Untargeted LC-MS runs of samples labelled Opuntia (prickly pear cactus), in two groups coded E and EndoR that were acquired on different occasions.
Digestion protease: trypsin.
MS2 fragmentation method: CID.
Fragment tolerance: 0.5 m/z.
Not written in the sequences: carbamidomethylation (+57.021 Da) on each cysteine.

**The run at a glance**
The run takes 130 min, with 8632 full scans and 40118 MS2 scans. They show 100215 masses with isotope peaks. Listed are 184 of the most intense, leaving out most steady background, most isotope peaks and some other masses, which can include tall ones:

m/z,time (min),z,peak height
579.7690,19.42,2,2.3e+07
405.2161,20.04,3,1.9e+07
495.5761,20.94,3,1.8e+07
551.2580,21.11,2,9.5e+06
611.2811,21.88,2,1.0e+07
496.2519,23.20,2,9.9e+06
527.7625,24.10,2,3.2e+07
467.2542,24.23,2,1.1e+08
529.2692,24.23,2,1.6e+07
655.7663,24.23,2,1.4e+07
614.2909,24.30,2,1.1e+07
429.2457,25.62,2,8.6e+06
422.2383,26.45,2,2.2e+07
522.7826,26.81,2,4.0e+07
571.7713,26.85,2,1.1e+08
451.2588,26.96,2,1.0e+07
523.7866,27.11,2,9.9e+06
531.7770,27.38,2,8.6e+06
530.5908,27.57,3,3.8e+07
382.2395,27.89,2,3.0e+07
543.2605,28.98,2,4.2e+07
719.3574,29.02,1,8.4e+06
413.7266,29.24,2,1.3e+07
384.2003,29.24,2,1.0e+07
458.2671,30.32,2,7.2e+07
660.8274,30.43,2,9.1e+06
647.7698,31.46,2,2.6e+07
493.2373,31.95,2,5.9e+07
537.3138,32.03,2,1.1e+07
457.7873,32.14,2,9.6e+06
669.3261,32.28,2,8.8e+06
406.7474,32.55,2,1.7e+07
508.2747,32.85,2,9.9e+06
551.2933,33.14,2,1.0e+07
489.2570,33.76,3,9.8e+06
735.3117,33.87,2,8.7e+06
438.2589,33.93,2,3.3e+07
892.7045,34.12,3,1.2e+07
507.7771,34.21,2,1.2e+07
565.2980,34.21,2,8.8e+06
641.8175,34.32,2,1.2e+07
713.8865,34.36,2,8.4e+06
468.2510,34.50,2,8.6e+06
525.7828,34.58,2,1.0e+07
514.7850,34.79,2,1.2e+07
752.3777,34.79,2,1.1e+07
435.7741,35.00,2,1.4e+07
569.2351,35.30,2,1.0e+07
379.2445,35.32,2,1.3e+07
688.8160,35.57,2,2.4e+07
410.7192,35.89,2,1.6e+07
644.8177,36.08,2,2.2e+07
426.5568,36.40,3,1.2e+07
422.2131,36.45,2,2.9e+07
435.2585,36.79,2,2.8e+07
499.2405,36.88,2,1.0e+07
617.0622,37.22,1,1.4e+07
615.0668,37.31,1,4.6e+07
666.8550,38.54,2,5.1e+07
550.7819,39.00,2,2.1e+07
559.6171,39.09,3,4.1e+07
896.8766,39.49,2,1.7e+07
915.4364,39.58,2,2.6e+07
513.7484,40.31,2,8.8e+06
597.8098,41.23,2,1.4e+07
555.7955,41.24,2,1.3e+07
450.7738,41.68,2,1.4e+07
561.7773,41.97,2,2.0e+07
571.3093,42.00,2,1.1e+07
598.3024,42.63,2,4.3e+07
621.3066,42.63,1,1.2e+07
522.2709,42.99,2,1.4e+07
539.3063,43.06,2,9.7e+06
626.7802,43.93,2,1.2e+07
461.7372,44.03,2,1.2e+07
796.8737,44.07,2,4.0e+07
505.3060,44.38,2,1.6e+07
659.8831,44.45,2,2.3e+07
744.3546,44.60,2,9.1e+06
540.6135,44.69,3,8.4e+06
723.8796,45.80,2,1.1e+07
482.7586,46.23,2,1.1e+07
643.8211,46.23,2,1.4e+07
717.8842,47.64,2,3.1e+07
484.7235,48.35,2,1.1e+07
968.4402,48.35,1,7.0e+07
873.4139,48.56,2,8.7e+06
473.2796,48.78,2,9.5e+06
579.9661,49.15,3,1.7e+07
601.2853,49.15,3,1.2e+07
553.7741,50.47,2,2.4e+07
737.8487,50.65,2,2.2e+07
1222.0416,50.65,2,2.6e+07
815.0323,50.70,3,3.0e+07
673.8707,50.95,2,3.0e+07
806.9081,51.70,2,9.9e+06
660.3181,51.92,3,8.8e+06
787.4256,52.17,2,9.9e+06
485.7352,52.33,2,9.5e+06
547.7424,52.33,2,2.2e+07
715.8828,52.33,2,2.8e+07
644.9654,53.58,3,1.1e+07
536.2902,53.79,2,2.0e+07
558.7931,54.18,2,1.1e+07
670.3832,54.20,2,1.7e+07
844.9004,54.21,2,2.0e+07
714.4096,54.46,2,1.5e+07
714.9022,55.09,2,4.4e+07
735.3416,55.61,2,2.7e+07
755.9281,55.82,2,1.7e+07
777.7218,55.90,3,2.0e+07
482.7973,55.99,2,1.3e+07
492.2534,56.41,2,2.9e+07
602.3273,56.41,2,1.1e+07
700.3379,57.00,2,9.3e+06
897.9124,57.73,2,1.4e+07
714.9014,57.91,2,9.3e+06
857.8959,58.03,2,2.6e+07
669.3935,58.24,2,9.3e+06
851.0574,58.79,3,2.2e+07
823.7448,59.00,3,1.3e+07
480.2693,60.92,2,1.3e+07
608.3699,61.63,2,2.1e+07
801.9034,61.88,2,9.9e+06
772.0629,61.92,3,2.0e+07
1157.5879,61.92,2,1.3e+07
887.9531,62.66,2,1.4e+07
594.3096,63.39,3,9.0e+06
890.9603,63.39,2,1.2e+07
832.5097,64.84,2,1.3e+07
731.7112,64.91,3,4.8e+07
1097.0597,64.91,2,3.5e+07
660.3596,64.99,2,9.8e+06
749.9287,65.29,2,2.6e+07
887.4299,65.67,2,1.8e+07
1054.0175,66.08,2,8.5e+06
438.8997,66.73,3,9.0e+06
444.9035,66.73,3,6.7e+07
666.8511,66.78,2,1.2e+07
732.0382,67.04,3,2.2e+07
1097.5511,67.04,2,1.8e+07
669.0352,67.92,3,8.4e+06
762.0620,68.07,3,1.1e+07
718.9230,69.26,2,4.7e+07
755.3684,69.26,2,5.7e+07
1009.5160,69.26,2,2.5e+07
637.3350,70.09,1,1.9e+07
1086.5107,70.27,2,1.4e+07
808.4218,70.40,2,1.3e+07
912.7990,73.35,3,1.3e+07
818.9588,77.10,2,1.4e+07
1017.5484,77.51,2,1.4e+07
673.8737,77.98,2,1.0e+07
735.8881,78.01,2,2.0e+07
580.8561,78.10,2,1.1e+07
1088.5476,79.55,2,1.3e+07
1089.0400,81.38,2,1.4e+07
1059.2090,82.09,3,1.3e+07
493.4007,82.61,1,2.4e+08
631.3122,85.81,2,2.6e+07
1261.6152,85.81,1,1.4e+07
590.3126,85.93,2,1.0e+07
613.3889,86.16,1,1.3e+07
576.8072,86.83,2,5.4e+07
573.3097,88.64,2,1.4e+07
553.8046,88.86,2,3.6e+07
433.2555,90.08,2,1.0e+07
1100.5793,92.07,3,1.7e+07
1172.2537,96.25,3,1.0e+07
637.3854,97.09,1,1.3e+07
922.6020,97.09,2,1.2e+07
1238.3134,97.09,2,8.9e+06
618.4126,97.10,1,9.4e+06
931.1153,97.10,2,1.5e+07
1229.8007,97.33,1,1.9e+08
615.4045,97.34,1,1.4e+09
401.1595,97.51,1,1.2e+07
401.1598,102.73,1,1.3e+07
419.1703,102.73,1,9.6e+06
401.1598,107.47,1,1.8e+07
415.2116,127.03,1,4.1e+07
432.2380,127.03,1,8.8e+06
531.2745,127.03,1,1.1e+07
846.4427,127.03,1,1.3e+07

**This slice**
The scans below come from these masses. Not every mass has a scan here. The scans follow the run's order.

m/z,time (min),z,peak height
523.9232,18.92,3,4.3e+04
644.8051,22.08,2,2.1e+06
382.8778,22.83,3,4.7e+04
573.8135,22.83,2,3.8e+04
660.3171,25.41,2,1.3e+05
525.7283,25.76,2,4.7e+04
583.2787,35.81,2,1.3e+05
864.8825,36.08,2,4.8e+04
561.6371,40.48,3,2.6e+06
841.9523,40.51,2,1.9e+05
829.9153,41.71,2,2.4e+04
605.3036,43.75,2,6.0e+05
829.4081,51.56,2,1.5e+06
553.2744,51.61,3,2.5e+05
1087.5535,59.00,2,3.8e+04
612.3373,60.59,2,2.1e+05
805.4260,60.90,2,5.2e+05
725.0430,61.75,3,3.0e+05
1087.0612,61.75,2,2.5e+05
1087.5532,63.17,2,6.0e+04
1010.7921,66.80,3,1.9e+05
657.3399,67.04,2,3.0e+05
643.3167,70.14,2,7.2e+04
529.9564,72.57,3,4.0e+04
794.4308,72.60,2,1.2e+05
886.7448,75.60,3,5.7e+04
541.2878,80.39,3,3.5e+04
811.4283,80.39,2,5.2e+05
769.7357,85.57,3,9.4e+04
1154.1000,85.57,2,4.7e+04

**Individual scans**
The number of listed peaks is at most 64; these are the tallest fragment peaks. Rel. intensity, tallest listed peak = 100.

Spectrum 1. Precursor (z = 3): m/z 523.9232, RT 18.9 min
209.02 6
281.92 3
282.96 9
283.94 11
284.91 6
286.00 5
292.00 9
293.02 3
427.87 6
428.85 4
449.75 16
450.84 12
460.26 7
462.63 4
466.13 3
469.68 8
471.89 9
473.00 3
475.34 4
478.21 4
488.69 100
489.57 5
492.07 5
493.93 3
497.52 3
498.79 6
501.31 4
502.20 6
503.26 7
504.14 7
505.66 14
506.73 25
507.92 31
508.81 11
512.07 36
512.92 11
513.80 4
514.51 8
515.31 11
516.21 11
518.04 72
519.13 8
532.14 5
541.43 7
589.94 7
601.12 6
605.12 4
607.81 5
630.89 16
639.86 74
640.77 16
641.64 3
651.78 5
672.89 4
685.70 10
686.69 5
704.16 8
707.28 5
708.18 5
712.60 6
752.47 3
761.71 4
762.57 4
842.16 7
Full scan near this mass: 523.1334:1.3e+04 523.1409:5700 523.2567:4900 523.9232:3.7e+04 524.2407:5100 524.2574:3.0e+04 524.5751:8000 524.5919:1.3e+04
Proposed peptide: YKTEEYSHTAVNK (prob. 30%)
Peak identities: 292.00 = b2, 460.26 = y8++, 515.31 = y5-NH3, 518.04 = parent-H2O+++, 630.89 = y11-H2O++, 639.86 = y11++, 704.16 = y12++

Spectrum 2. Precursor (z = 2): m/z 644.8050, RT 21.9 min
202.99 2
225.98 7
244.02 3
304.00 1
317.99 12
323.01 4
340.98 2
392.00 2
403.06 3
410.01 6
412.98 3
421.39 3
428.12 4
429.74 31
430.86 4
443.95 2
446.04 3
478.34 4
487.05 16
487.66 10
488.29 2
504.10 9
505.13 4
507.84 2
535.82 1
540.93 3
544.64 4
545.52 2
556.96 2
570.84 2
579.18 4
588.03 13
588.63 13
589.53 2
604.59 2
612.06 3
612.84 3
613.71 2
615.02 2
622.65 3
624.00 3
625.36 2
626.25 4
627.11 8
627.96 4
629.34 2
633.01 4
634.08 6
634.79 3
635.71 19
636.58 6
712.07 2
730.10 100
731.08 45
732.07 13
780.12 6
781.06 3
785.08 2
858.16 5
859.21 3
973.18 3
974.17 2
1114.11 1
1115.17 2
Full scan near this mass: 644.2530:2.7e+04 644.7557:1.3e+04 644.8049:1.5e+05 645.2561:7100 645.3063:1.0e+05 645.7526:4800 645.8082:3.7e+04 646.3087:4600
Proposed peptide: (+42.01)-ASDDKPETVER (prob. 99%)
Peak identities: 403.06 = y3, 412.98 = b4-H2O, 429.74 = y7++, 487.66 = y8++, 504.10 = y4, 505.13 = y4 13C, 540.93 = b5-H2O, 544.64 = y9++, 588.03 = y10++, 633.01 = y5, 635.71 = parent-H2O++, 730.10 = y6, 731.08 = y6 13C, 785.08 = b7, 973.18 = y8, 974.17 = y8 13C

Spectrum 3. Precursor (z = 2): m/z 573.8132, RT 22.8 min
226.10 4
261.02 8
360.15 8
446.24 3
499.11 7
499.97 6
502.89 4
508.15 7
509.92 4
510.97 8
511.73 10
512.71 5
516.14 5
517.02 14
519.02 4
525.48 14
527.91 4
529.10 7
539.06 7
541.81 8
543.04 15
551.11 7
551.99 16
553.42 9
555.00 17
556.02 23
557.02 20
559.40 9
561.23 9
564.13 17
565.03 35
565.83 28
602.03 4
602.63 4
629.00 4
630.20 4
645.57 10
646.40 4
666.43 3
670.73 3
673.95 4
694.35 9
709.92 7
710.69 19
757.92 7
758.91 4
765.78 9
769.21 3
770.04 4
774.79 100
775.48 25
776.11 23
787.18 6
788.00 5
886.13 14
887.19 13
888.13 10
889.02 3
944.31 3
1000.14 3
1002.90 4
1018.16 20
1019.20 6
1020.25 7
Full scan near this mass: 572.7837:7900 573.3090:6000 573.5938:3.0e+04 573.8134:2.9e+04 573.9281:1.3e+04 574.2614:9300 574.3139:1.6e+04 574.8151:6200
Proposed peptide: KMEEGVIVNK (prob. 85%)
Peak identities: 261.02 = y2, 360.15 = y3, 555.00 = y5-NH3, 565.03 = parent-H2O++, 629.00 = y6, 673.95 = b6, 769.21 = b7-H2O, 770.04 = b7-NH3, 787.18 = b7, 886.13 = b8, 1018.16 = y9, 1019.20 = y9 13C

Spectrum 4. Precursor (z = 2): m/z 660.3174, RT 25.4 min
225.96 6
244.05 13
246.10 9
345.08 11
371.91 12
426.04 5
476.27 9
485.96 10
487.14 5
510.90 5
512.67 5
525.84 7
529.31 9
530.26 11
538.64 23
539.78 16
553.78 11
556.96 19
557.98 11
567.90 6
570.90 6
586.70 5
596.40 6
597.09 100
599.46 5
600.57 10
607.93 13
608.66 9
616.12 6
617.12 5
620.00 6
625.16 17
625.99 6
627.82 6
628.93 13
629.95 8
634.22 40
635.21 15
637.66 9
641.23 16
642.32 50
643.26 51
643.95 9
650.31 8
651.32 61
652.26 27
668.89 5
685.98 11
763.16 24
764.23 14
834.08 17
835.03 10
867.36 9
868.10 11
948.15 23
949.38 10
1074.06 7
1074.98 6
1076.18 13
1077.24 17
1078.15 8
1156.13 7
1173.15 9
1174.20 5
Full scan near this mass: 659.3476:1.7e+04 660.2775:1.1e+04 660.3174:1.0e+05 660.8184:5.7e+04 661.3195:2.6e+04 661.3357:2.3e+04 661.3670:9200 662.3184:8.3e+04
Proposed peptide: NEQNAEGTMVVK (prob. 99%)
Peak identities: 225.96 = b2-H2O, 244.05 = b2, 246.10 = y2, 345.08 = y3, 371.91 = b3, 476.27 = y4, 485.96 = b4, 487.14 = b4 13C, 538.64 = y10++, 556.96 = b5, 616.12 = y6-H2O, 634.22 = y6, 635.21 = y6 13C, 651.32 = parent-H2O++, 668.89 = b6-NH3, 685.98 = b6, 763.16 = y7, 764.23 = y7 13C, 834.08 = y8, 835.03 = y8 13C, 948.15 = y9, 1074.06 = b10, 1074.98 = b10 13C, 1076.18 = y10, 1156.13 = b11-NH3, 1173.15 = b11, 1174.20 = b11 13C

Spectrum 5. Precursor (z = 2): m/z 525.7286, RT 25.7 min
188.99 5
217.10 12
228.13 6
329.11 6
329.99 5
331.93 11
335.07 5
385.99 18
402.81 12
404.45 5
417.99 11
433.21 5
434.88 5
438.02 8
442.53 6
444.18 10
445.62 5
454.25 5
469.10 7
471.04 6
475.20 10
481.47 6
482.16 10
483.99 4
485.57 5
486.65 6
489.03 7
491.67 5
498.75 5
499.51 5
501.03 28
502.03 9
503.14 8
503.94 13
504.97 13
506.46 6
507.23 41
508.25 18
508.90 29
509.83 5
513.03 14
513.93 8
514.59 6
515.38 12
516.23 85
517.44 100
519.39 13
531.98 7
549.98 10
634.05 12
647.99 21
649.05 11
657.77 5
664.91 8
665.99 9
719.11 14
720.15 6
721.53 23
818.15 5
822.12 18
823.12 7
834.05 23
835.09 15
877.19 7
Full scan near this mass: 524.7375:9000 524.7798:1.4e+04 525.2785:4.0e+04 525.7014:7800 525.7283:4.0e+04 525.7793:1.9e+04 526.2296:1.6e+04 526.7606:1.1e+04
Proposed peptide: SEDAFDPNR (prob. 99%)
Peak identities: 188.99 = a2, 217.10 = b2, 331.93 = b3, 385.99 = y3, 402.81 = b4, 482.16 = y8++, 483.99 = y4-NH3, 501.03 = y4, 502.03 = y4 13C, 516.23 = parent-H2O++, 517.44 = parent-NH3++, 531.98 = b5-H2O, 549.98 = b5, 647.99 = y5, 649.05 = y5 13C, 664.91 = b6, 719.11 = y6, 720.15 = y6 13C, 834.05 = y7, 835.09 = y7 13C

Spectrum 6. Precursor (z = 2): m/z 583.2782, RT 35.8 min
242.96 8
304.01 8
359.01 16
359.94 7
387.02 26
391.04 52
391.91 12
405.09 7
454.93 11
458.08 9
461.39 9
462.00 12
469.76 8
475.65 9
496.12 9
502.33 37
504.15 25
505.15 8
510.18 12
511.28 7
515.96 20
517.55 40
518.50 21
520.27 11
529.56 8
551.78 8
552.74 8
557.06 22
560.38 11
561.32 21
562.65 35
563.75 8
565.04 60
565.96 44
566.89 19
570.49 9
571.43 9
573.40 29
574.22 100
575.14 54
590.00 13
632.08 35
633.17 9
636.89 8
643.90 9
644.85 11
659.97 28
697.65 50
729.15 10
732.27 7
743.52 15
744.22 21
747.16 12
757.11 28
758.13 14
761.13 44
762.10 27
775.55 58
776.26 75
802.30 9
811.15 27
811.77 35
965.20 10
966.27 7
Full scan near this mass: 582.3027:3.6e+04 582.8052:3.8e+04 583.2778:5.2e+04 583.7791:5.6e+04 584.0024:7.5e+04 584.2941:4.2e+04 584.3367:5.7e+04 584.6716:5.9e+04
Proposed peptide: EAGFEQLSER (prob. 99%)
Peak identities: 304.01 = y2, 387.02 = b4-H2O, 391.04 = y3, 391.91 = y3 13C, 405.09 = b4, 504.15 = y4, 505.15 = y4 13C, 574.22 = parent-H2O++, 632.08 = y5, 633.17 = y5 13C, 744.22 = y6-NH3, 761.13 = y6, 762.10 = y6 13C, 965.20 = y8, 966.27 = y8 13C

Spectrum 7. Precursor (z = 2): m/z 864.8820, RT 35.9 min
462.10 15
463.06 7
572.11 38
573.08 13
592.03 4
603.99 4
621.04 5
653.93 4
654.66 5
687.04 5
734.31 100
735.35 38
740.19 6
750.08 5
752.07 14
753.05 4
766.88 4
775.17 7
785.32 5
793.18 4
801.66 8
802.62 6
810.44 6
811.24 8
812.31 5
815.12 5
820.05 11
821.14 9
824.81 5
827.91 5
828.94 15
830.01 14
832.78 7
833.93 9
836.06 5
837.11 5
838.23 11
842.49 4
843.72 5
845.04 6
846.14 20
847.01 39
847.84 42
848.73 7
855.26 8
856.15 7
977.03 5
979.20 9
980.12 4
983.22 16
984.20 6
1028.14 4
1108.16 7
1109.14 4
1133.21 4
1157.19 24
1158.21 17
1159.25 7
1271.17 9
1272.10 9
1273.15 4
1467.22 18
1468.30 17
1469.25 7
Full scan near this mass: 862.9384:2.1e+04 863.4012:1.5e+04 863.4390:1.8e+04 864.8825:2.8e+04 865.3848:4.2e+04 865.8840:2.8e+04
Proposed peptide: TCPVYENICTSQEK (prob. 90%)
Peak identities: 592.03 = y5, 621.04 = b5, 734.31 = y12++, 750.08 = b6, 752.07 = y6, 753.05 = y6 13C, 836.06 = a7, 846.14 = b7-H2O, 847.01 = b7-NH3, 977.03 = b8, 979.20 = y8, 980.12 = y8 13C, 1108.16 = y9, 1109.14 = y9 13C, 1271.17 = y10, 1467.22 = y12, 1468.30 = y12 13C

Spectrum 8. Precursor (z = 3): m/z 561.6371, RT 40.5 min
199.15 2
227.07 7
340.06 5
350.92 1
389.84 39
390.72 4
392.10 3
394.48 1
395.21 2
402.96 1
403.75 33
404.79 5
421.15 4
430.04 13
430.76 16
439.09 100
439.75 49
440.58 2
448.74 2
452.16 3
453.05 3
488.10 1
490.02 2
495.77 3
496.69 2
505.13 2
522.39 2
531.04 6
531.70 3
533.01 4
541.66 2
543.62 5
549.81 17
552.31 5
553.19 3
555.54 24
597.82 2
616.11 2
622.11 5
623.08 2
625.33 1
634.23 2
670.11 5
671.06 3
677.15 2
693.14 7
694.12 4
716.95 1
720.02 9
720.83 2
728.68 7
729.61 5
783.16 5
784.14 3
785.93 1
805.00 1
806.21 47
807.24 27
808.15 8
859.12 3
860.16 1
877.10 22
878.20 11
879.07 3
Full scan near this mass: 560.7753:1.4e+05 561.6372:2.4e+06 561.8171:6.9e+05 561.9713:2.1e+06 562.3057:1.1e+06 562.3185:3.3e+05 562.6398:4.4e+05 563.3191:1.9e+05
Proposed peptide: LLESHLIPSASTAESK (prob. 99%)
Peak identities: 227.07 = b2, 403.75 = b7++, 430.04 = y9-H2O++, 439.09 = y9++, 452.16 = b8++, 555.54 = parent-H2O+++, 622.11 = y6, 623.08 = y6 13C, 720.02 = y14-H2O++ or y14-NH3++, 728.68 = y14++, 806.21 = b7, 807.24 = b7 13C, 877.10 = y9, 878.20 = y9 13C

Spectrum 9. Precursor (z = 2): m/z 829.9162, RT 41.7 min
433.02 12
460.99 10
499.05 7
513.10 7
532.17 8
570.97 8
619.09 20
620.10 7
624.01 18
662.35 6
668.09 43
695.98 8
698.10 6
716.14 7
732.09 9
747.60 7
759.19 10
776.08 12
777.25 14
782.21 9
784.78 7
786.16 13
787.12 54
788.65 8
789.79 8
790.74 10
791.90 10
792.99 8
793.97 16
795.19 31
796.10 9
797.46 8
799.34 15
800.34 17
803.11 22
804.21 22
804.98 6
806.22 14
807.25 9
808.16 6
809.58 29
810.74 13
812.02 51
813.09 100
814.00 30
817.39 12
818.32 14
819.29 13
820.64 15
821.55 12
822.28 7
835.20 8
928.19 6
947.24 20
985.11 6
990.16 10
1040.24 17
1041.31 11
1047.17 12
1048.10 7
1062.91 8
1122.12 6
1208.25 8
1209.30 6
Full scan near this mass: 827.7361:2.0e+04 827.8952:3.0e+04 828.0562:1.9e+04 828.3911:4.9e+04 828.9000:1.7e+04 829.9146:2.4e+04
Proposed peptide: VVAAAAEGEELSVEER (prob. 90%)
Peak identities: 433.02 = y3, 532.17 = y4, 619.09 = y5, 620.10 = y5 13C, 732.09 = y6, 820.64 = parent-H2O++, 990.16 = y8, 1040.24 = b11, 1041.31 = b11 13C, 1047.17 = y9, 1048.10 = y9 13C

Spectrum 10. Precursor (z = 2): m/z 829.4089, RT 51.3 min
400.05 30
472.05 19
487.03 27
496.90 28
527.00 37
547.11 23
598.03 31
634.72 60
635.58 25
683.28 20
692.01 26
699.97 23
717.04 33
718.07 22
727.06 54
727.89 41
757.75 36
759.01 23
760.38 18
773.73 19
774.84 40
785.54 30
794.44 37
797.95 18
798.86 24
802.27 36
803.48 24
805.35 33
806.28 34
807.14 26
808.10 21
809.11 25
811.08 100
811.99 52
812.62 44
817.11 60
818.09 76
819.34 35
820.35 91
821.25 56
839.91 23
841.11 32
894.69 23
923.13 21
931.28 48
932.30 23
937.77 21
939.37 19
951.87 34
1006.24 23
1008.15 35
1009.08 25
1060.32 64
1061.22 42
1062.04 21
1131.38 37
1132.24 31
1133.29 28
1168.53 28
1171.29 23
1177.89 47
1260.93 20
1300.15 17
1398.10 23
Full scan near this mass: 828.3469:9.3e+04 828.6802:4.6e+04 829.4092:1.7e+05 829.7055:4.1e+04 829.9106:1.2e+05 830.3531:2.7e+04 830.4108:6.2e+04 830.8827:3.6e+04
Proposed peptide: (+42.01)-TMDHAELTTEQVLK (prob. 99%)
Peak identities: 487.03 = y4, 527.00 = b4, 598.03 = b5, 634.72 = y11++, 683.28 = y12-H2O++, 717.04 = y6, 727.06 = b6, 757.75 = y13++, 818.09 = y7, 820.35 = parent-H2O++, 923.13 = b8-H2O, 931.28 = y8, 932.30 = y8 13C, 1060.32 = y9, 1061.22 = y9 13C, 1131.38 = y10, 1132.24 = y10 13C, 1171.29 = b10

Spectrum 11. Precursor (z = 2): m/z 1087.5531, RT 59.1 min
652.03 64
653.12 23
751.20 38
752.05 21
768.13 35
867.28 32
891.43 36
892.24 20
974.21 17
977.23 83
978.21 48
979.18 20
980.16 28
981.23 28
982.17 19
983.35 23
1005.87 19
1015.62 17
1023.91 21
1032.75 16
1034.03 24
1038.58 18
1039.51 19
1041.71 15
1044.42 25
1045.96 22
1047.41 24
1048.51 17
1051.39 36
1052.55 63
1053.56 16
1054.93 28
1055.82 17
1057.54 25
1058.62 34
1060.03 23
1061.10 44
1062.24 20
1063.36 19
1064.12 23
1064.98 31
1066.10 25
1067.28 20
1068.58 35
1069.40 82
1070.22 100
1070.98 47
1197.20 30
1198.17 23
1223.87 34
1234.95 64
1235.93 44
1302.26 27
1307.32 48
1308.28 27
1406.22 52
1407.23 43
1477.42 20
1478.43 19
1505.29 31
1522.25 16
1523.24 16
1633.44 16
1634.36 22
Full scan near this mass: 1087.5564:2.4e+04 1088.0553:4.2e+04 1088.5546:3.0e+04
Proposed peptide: LVNDVGAVVNTDPEVNN(+0.98)YLK (prob. 30%) or LVNDVGAVVNTDPEVN(+0.98)NYLK (prob. 20%)
Peak identities for the leading candidate: 652.03 = y5, 653.12 = y5 13C, 751.20 = y6, 752.05 = y6 13C, 768.13 = b8, 867.28 = b9, 977.23 = y8, 978.21 = y8 13C, 1197.20 = b12, 1198.17 = b12 13C, 1307.32 = y11, 1308.28 = y11 13C, 1406.22 = y12, 1407.23 = y12 13C, 1505.29 = y13, 1633.44 = y15

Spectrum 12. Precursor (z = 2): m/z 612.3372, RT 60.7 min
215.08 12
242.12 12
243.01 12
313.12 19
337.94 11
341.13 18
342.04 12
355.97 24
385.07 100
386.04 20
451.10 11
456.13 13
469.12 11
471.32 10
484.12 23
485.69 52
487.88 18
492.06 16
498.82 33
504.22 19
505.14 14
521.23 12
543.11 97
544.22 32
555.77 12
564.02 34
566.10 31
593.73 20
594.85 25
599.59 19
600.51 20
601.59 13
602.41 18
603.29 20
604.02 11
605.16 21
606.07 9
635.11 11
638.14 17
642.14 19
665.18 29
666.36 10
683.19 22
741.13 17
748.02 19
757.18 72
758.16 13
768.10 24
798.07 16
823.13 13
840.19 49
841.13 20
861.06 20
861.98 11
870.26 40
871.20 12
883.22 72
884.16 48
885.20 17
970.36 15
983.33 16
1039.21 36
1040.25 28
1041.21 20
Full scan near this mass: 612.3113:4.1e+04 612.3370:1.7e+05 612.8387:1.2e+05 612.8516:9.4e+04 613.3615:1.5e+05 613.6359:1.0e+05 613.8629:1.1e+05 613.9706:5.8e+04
Proposed peptide: IAGVDYTPFLK (prob. 99%)
Peak identities: 341.13 = b4, 385.07 = y6++, 456.13 = b5, 504.22 = y4, 555.77 = y10++, 603.29 = parent-H2O++, 605.16 = y5, 606.07 = y5 13C, 768.10 = y6, 883.22 = y7, 884.16 = y7 13C, 1039.21 = y9, 1040.25 = y9 13C

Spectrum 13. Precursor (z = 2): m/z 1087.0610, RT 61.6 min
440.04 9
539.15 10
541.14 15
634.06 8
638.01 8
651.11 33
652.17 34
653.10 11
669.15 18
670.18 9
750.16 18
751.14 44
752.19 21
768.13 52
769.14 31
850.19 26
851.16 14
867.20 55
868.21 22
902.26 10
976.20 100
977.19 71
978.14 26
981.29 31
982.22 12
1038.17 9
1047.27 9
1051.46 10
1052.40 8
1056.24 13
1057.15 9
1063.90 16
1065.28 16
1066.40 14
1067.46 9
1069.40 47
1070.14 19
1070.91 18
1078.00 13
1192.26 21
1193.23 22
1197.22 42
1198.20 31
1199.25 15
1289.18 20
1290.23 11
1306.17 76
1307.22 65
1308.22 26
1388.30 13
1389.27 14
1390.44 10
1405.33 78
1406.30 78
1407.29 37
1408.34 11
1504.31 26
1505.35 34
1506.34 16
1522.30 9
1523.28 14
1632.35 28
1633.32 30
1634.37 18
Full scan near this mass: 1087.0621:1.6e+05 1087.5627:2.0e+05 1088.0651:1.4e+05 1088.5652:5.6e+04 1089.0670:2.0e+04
Proposed peptide: LVNDVGAVVNTDPEVNNYLK (prob. 90%)
Peak identities: 541.14 = b5, 634.06 = y5-NH3, 651.11 = y5, 652.17 = b7-NH3, 653.10 = b7-NH3 13C, 669.15 = b7, 670.18 = b7 13C, 750.16 = y6 or b8-H2O, 751.14 = b8-NH3, 752.19 = b8-NH3 13C, 768.13 = b8, 769.14 = b8 13C, 850.19 = b9-NH3, 851.16 = b9-NH3 13C, 867.20 = b9, 868.21 = b9 13C, 976.20 = y8, 977.19 = y8 13C, 981.29 = b10, 982.22 = b10 13C, 1065.28 = b11-NH3, 1066.40 = b11-NH3 13C, 1078.00 = parent-H2O++, 1192.26 = y10, 1197.22 = b12, 1198.20 = b12 13C, 1306.17 = y11, 1307.22 = y11 13C, 1388.30 = y12-NH3, 1389.27 = y12-NH3 13C, 1405.33 = y12, 1504.31 = y13 or b15-H2O, 1522.30 = b15, 1632.35 = y15, 1633.32 = y15 13C

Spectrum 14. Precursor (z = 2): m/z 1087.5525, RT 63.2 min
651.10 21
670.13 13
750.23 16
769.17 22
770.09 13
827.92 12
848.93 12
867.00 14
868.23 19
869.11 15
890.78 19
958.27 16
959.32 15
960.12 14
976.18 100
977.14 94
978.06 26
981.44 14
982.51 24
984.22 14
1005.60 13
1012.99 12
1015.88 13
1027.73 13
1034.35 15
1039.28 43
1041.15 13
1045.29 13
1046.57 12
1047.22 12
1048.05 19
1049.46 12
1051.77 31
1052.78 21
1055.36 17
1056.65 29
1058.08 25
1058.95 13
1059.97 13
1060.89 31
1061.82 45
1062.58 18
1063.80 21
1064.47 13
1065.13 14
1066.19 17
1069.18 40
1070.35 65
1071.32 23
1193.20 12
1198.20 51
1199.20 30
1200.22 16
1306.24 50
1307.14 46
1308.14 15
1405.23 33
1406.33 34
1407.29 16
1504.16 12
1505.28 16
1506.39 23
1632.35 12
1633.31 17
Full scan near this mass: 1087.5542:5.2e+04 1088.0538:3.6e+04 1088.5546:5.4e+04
Proposed peptide: LVN(+0.98)DVGAVVNTDPEVNNYLK (prob. 50%)
Peak identities: 651.10 = y5, 670.13 = b7, 750.23 = y6, 769.17 = b8, 770.09 = b8 13C, 868.23 = b9, 958.27 = y8-H2O, 976.18 = y8, 981.44 = y18++, 1065.13 = b11-H2O, 1066.19 = b11-NH3, 1198.20 = b12, 1199.20 = b12 13C, 1306.24 = y11, 1307.14 = y11 13C, 1405.23 = y12, 1406.33 = b14-H2O, 1407.29 = b14-H2O 13C, 1506.39 = b15-NH3, 1632.35 = y15

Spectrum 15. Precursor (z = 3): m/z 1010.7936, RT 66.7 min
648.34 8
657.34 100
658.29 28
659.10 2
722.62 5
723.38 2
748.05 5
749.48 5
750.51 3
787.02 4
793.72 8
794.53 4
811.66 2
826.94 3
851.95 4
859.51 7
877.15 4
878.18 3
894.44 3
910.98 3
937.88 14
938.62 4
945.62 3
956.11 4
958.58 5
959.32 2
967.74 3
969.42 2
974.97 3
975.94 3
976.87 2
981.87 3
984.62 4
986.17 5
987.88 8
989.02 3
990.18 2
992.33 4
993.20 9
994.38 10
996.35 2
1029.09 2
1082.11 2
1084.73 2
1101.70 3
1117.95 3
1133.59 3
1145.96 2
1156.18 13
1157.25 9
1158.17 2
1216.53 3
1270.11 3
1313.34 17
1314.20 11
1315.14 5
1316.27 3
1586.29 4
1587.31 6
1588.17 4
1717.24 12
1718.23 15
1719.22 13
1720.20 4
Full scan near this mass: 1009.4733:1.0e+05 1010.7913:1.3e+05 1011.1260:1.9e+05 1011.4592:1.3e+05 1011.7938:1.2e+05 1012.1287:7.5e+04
Proposed peptide: LGLGIDEEETVGDEEMPPLEEGQAEESK (prob. 90%)
Peak identities: 657.34 = y12++, 748.05 = y7, 793.72 = b15++, 877.15 = y8, 937.88 = y17++, 1156.18 = b11, 1157.25 = b11 13C, 1313.34 = y12, 1314.20 = y12 13C

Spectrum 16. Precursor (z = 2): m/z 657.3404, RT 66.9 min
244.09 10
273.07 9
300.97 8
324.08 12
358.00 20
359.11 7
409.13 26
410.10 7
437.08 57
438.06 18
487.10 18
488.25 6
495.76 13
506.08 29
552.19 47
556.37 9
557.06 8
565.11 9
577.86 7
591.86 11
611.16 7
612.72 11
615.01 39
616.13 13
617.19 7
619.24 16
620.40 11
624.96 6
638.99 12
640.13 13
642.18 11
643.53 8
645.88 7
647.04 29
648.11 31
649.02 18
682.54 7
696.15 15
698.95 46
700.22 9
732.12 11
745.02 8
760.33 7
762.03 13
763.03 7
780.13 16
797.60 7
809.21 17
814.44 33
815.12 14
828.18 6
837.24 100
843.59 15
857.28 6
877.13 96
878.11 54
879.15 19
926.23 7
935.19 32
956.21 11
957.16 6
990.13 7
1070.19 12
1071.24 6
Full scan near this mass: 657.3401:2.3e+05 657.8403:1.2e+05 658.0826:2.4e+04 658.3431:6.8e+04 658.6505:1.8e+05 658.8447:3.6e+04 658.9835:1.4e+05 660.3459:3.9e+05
Proposed peptide: (-17.03)-QVLIDFQENPK (prob. 99%)
Peak identities: 244.09 = y2, 324.08 = b3, 358.00 = y3, 409.13 = a4, 437.08 = b4, 438.06 = b4 13C, 487.10 = y4, 488.25 = y4 13C, 495.76 = y8++, 552.19 = b5 or y9++, 615.01 = y5, 616.13 = y5 13C, 648.11 = parent-H2O++, 698.95 = b6, 762.03 = y6, 763.03 = y6 13C, 809.21 = b7-H2O, 877.13 = y7, 878.11 = y7 13C, 956.21 = b8, 957.16 = b8 13C, 990.13 = y8, 1070.19 = b9, 1071.24 = b9 13C

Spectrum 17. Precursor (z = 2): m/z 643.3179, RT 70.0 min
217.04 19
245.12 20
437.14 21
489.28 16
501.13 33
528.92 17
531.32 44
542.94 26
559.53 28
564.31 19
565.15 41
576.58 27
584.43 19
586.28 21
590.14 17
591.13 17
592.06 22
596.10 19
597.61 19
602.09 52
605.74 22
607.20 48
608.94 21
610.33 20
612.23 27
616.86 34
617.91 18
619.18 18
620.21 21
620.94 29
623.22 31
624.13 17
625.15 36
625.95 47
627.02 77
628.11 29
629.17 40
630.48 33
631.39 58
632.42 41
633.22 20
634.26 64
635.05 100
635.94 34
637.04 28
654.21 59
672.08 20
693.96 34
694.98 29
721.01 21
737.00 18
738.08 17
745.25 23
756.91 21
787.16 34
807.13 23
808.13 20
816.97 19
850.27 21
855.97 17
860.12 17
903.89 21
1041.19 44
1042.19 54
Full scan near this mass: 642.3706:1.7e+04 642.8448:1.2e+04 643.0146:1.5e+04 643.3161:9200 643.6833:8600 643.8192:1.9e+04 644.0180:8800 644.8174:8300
Proposed peptide: MISFLEEFNR (prob. 95%)
Peak identities: 217.04 = a2, 245.12 = b2, 565.15 = y4, 592.06 = b5, 634.26 = parent-H2O++, 693.96 = y5, 721.01 = b6, 807.13 = y6, 850.27 = b7, 1041.19 = y8

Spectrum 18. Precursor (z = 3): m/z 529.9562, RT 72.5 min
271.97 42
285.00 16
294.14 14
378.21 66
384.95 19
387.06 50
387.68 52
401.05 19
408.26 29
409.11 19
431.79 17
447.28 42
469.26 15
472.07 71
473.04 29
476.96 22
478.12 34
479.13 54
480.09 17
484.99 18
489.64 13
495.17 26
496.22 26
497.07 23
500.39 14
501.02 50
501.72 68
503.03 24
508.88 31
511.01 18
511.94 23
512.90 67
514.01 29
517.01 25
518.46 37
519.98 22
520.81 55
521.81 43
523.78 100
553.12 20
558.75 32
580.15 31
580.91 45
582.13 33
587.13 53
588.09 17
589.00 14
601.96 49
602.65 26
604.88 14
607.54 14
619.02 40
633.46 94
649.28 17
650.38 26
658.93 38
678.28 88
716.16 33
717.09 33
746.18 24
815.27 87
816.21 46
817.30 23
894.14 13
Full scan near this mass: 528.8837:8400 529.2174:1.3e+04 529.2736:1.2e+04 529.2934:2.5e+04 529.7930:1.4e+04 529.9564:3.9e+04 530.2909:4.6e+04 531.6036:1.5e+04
Proposed peptide: LPTQLYVWDSLPR (prob. 99%)
Peak identities: 271.97 = y2, 294.14 = y5++ or b3-H2O, 384.95 = y3, 387.68 = y6++, 408.26 = b7++, 472.07 = y4, 473.04 = y4 13C, 501.02 = b8++, 518.46 = y8++, 523.78 = parent-H2O+++, 553.12 = b5, 558.75 = b9++, 587.13 = y5, 588.09 = y5 13C, 658.93 = b11++, 716.16 = b6, 815.27 = b7, 816.21 = b7 13C

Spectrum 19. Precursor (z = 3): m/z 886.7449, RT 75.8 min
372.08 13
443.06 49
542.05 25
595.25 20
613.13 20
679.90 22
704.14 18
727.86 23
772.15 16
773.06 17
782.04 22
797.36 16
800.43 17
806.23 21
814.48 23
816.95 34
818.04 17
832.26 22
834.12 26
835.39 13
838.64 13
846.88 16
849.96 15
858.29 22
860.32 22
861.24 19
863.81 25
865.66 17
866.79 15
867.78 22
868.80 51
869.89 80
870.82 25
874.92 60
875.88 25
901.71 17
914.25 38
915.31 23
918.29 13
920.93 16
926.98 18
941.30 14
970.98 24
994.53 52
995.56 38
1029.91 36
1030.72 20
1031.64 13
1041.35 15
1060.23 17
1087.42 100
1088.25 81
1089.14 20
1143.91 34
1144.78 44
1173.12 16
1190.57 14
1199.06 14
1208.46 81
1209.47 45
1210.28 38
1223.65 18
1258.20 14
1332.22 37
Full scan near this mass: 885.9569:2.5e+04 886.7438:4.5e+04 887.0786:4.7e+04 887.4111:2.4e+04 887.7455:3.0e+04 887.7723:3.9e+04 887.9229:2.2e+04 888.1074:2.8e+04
Proposed peptide: LEEIDACSAECEVHIAQEWLQK (prob. 90%)
Peak identities: 372.08 = b3, 704.14 = b12++, 806.23 = y20+++, 835.39 = y13++, 869.89 = b15-H2O++, 914.25 = b16++ or y15++, 918.29 = b8, 994.53 = y16++, 1029.91 = y17++, 1087.42 = y18++, 1143.91 = y19++, 1208.46 = y20++

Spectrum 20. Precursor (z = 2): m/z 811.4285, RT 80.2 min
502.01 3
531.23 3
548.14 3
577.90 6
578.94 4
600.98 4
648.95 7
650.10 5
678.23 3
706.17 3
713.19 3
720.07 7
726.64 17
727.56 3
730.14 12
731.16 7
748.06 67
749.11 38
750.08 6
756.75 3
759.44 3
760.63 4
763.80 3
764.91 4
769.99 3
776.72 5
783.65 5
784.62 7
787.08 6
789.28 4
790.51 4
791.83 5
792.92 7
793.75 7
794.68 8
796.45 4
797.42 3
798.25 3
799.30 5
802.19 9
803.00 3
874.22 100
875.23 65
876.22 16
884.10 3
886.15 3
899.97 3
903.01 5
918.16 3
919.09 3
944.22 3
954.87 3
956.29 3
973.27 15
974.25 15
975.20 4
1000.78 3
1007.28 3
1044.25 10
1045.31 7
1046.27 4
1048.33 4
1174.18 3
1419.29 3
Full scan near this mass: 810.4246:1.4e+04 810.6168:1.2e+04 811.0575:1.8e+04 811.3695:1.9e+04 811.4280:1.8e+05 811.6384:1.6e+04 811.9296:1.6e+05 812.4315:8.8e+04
Proposed peptide: GLYDEAVPVFDVLGK (prob. 90%)
Peak identities: 577.90 = b5, 648.95 = b6, 678.23 = y6, 720.07 = a7, 726.64 = y13++, 730.14 = b7-H2O, 731.16 = b7-H2O 13C, 748.06 = b7, 749.11 = b7 13C, 802.19 = parent-H2O++, 874.22 = y8, 875.23 = y8 13C, 944.22 = b9, 956.29 = y9-NH3, 973.27 = y9, 1044.25 = y10, 1045.31 = y10 13C

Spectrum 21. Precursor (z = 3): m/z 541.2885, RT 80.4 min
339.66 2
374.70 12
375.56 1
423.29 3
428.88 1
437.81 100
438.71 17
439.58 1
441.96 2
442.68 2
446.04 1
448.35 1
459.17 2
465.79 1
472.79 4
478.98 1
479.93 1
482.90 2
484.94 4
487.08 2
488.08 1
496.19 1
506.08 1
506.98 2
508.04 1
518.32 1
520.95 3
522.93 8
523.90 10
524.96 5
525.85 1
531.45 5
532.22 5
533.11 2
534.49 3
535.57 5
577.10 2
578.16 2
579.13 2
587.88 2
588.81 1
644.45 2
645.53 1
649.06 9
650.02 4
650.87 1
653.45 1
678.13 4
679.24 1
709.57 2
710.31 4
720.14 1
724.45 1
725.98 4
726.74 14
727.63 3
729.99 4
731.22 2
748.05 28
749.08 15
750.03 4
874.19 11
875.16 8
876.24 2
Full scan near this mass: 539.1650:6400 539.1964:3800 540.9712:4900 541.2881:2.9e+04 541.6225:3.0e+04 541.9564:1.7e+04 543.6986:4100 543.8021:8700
The same neutral mass as scan 20, at another charge and at about the same time. Shared peaks include that scan's b6, b7, y6, y8 and y13++.
Proposed peptide: GLYDEAVPVFDVLGK (prob. 99%)
Peak identities: 374.70 = b7++, 437.81 = y8++, 649.06 = b6, 650.02 = b6 13C, 678.13 = y6, 679.24 = y6 13C, 726.74 = y13++, 748.05 = b7, 749.08 = b7 13C, 874.19 = y8, 875.16 = y8 13C

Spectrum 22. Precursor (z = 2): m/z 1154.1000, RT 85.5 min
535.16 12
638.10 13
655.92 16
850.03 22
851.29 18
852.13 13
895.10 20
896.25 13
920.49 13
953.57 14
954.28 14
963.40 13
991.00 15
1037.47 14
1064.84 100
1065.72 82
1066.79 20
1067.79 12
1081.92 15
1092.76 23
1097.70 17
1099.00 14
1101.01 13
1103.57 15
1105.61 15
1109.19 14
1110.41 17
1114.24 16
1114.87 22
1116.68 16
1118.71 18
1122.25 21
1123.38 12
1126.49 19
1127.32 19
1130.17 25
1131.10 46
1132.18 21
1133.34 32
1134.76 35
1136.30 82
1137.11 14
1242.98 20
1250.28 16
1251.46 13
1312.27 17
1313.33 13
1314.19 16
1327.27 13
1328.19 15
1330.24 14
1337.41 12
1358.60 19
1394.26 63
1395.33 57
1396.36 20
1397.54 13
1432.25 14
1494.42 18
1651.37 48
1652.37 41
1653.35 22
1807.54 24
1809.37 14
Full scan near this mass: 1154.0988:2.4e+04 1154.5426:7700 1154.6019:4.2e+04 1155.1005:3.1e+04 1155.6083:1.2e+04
Proposed peptide: EEAAVGVGTVGSSEAIMLAGLAFK (prob. 90%)
Peak identities: 535.16 = y5, 638.10 = b7-H2O, 655.92 = b7, 850.03 = y8, 895.10 = b10-H2O, 896.25 = b10-H2O 13C, 953.57 = y20++, 963.40 = y9, 1250.28 = y12, 1251.46 = y12 13C, 1337.41 = y13, 1394.26 = y14, 1395.33 = y14 13C, 1807.54 = y19

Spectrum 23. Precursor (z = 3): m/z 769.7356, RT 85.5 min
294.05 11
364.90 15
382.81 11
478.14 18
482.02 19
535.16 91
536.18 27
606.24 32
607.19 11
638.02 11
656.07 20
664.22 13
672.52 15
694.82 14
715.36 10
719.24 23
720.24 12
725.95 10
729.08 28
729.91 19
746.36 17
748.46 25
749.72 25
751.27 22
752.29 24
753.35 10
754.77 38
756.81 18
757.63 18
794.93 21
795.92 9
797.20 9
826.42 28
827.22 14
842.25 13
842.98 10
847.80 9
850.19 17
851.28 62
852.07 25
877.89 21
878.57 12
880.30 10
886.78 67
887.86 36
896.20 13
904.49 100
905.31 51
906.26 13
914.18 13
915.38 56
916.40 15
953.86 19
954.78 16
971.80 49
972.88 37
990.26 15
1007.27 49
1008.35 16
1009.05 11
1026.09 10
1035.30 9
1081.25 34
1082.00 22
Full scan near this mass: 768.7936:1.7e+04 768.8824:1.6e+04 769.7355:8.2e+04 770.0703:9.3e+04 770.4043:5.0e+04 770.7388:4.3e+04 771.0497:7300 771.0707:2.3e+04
Same neutral mass as scan 22, at another charge and at about the same time. The peaks in common include scan 22's b7, y5, y8 and y20++.
Proposed peptide: EEAAVGVGTVGSSEAIMLAGLAFK (prob. 90%)
Peak identities: 294.05 = y2, 364.90 = y3, 478.14 = y4, 482.02 = b5-H2O or y9++, 535.16 = y5, 536.18 = y5 13C, 606.24 = y6, 607.19 = y6 13C, 656.07 = b7, 719.24 = y7, 720.24 = y7 13C, 794.93 = b17++, 826.42 = y17++, 850.19 = y8, 851.28 = b18++, 886.78 = b19++, 904.49 = y19++, 915.38 = b20++, 953.86 = y20++, 971.80 = b21++, 1007.27 = b22++, 1081.25 = b23++

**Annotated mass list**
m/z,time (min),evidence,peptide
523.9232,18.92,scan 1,YKTEEYSHTAVNK (only a guess)
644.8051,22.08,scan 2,(+42.01)-ASDDKPETVER
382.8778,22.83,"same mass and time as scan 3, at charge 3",KMEEGVIVNK
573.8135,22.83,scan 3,KMEEGVIVNK
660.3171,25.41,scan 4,NEQNAEGTMVVK
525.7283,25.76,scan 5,SEDAFDPNR
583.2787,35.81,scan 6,EAGFEQLSER
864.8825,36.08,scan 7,TCPVYENICTSQEK
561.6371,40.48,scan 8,LLESHLIPSASTAESK
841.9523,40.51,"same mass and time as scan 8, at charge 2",LLESHLIPSASTAESK
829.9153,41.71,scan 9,VVAAAAEGEELSVEER
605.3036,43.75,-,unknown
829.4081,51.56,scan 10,(+42.01)-TMDHAELTTEQVLK
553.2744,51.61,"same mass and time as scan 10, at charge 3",(+42.01)-TMDHAELTTEQVLK
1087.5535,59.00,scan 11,LVNDVGAVVNTDPEVNN(+0.98)YLK (only a guess)
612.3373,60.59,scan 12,IAGVDYTPFLK
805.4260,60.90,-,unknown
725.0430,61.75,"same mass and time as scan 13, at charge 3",LVNDVGAVVNTDPEVNNYLK
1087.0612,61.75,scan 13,LVNDVGAVVNTDPEVNNYLK
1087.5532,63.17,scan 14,LVN(+0.98)DVGAVVNTDPEVNNYLK (only a guess)
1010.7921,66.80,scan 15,LGLGIDEEETVGDEEMPPLEEGQAEESK
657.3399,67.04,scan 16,(-17.03)-QVLIDFQENPK
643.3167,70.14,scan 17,MISFLEEFNR
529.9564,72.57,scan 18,LPTQLYVWDSLPR
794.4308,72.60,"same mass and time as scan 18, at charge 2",LPTQLYVWDSLPR
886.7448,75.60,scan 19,LEEIDACSAECEVHIAQEWLQK
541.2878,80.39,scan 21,GLYDEAVPVFDVLGK
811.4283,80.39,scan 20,GLYDEAVPVFDVLGK
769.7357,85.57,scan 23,EEAAVGVGTVGSSEAIMLAGLAFK
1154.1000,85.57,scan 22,EEAAVGVGTVGSSEAIMLAGLAFK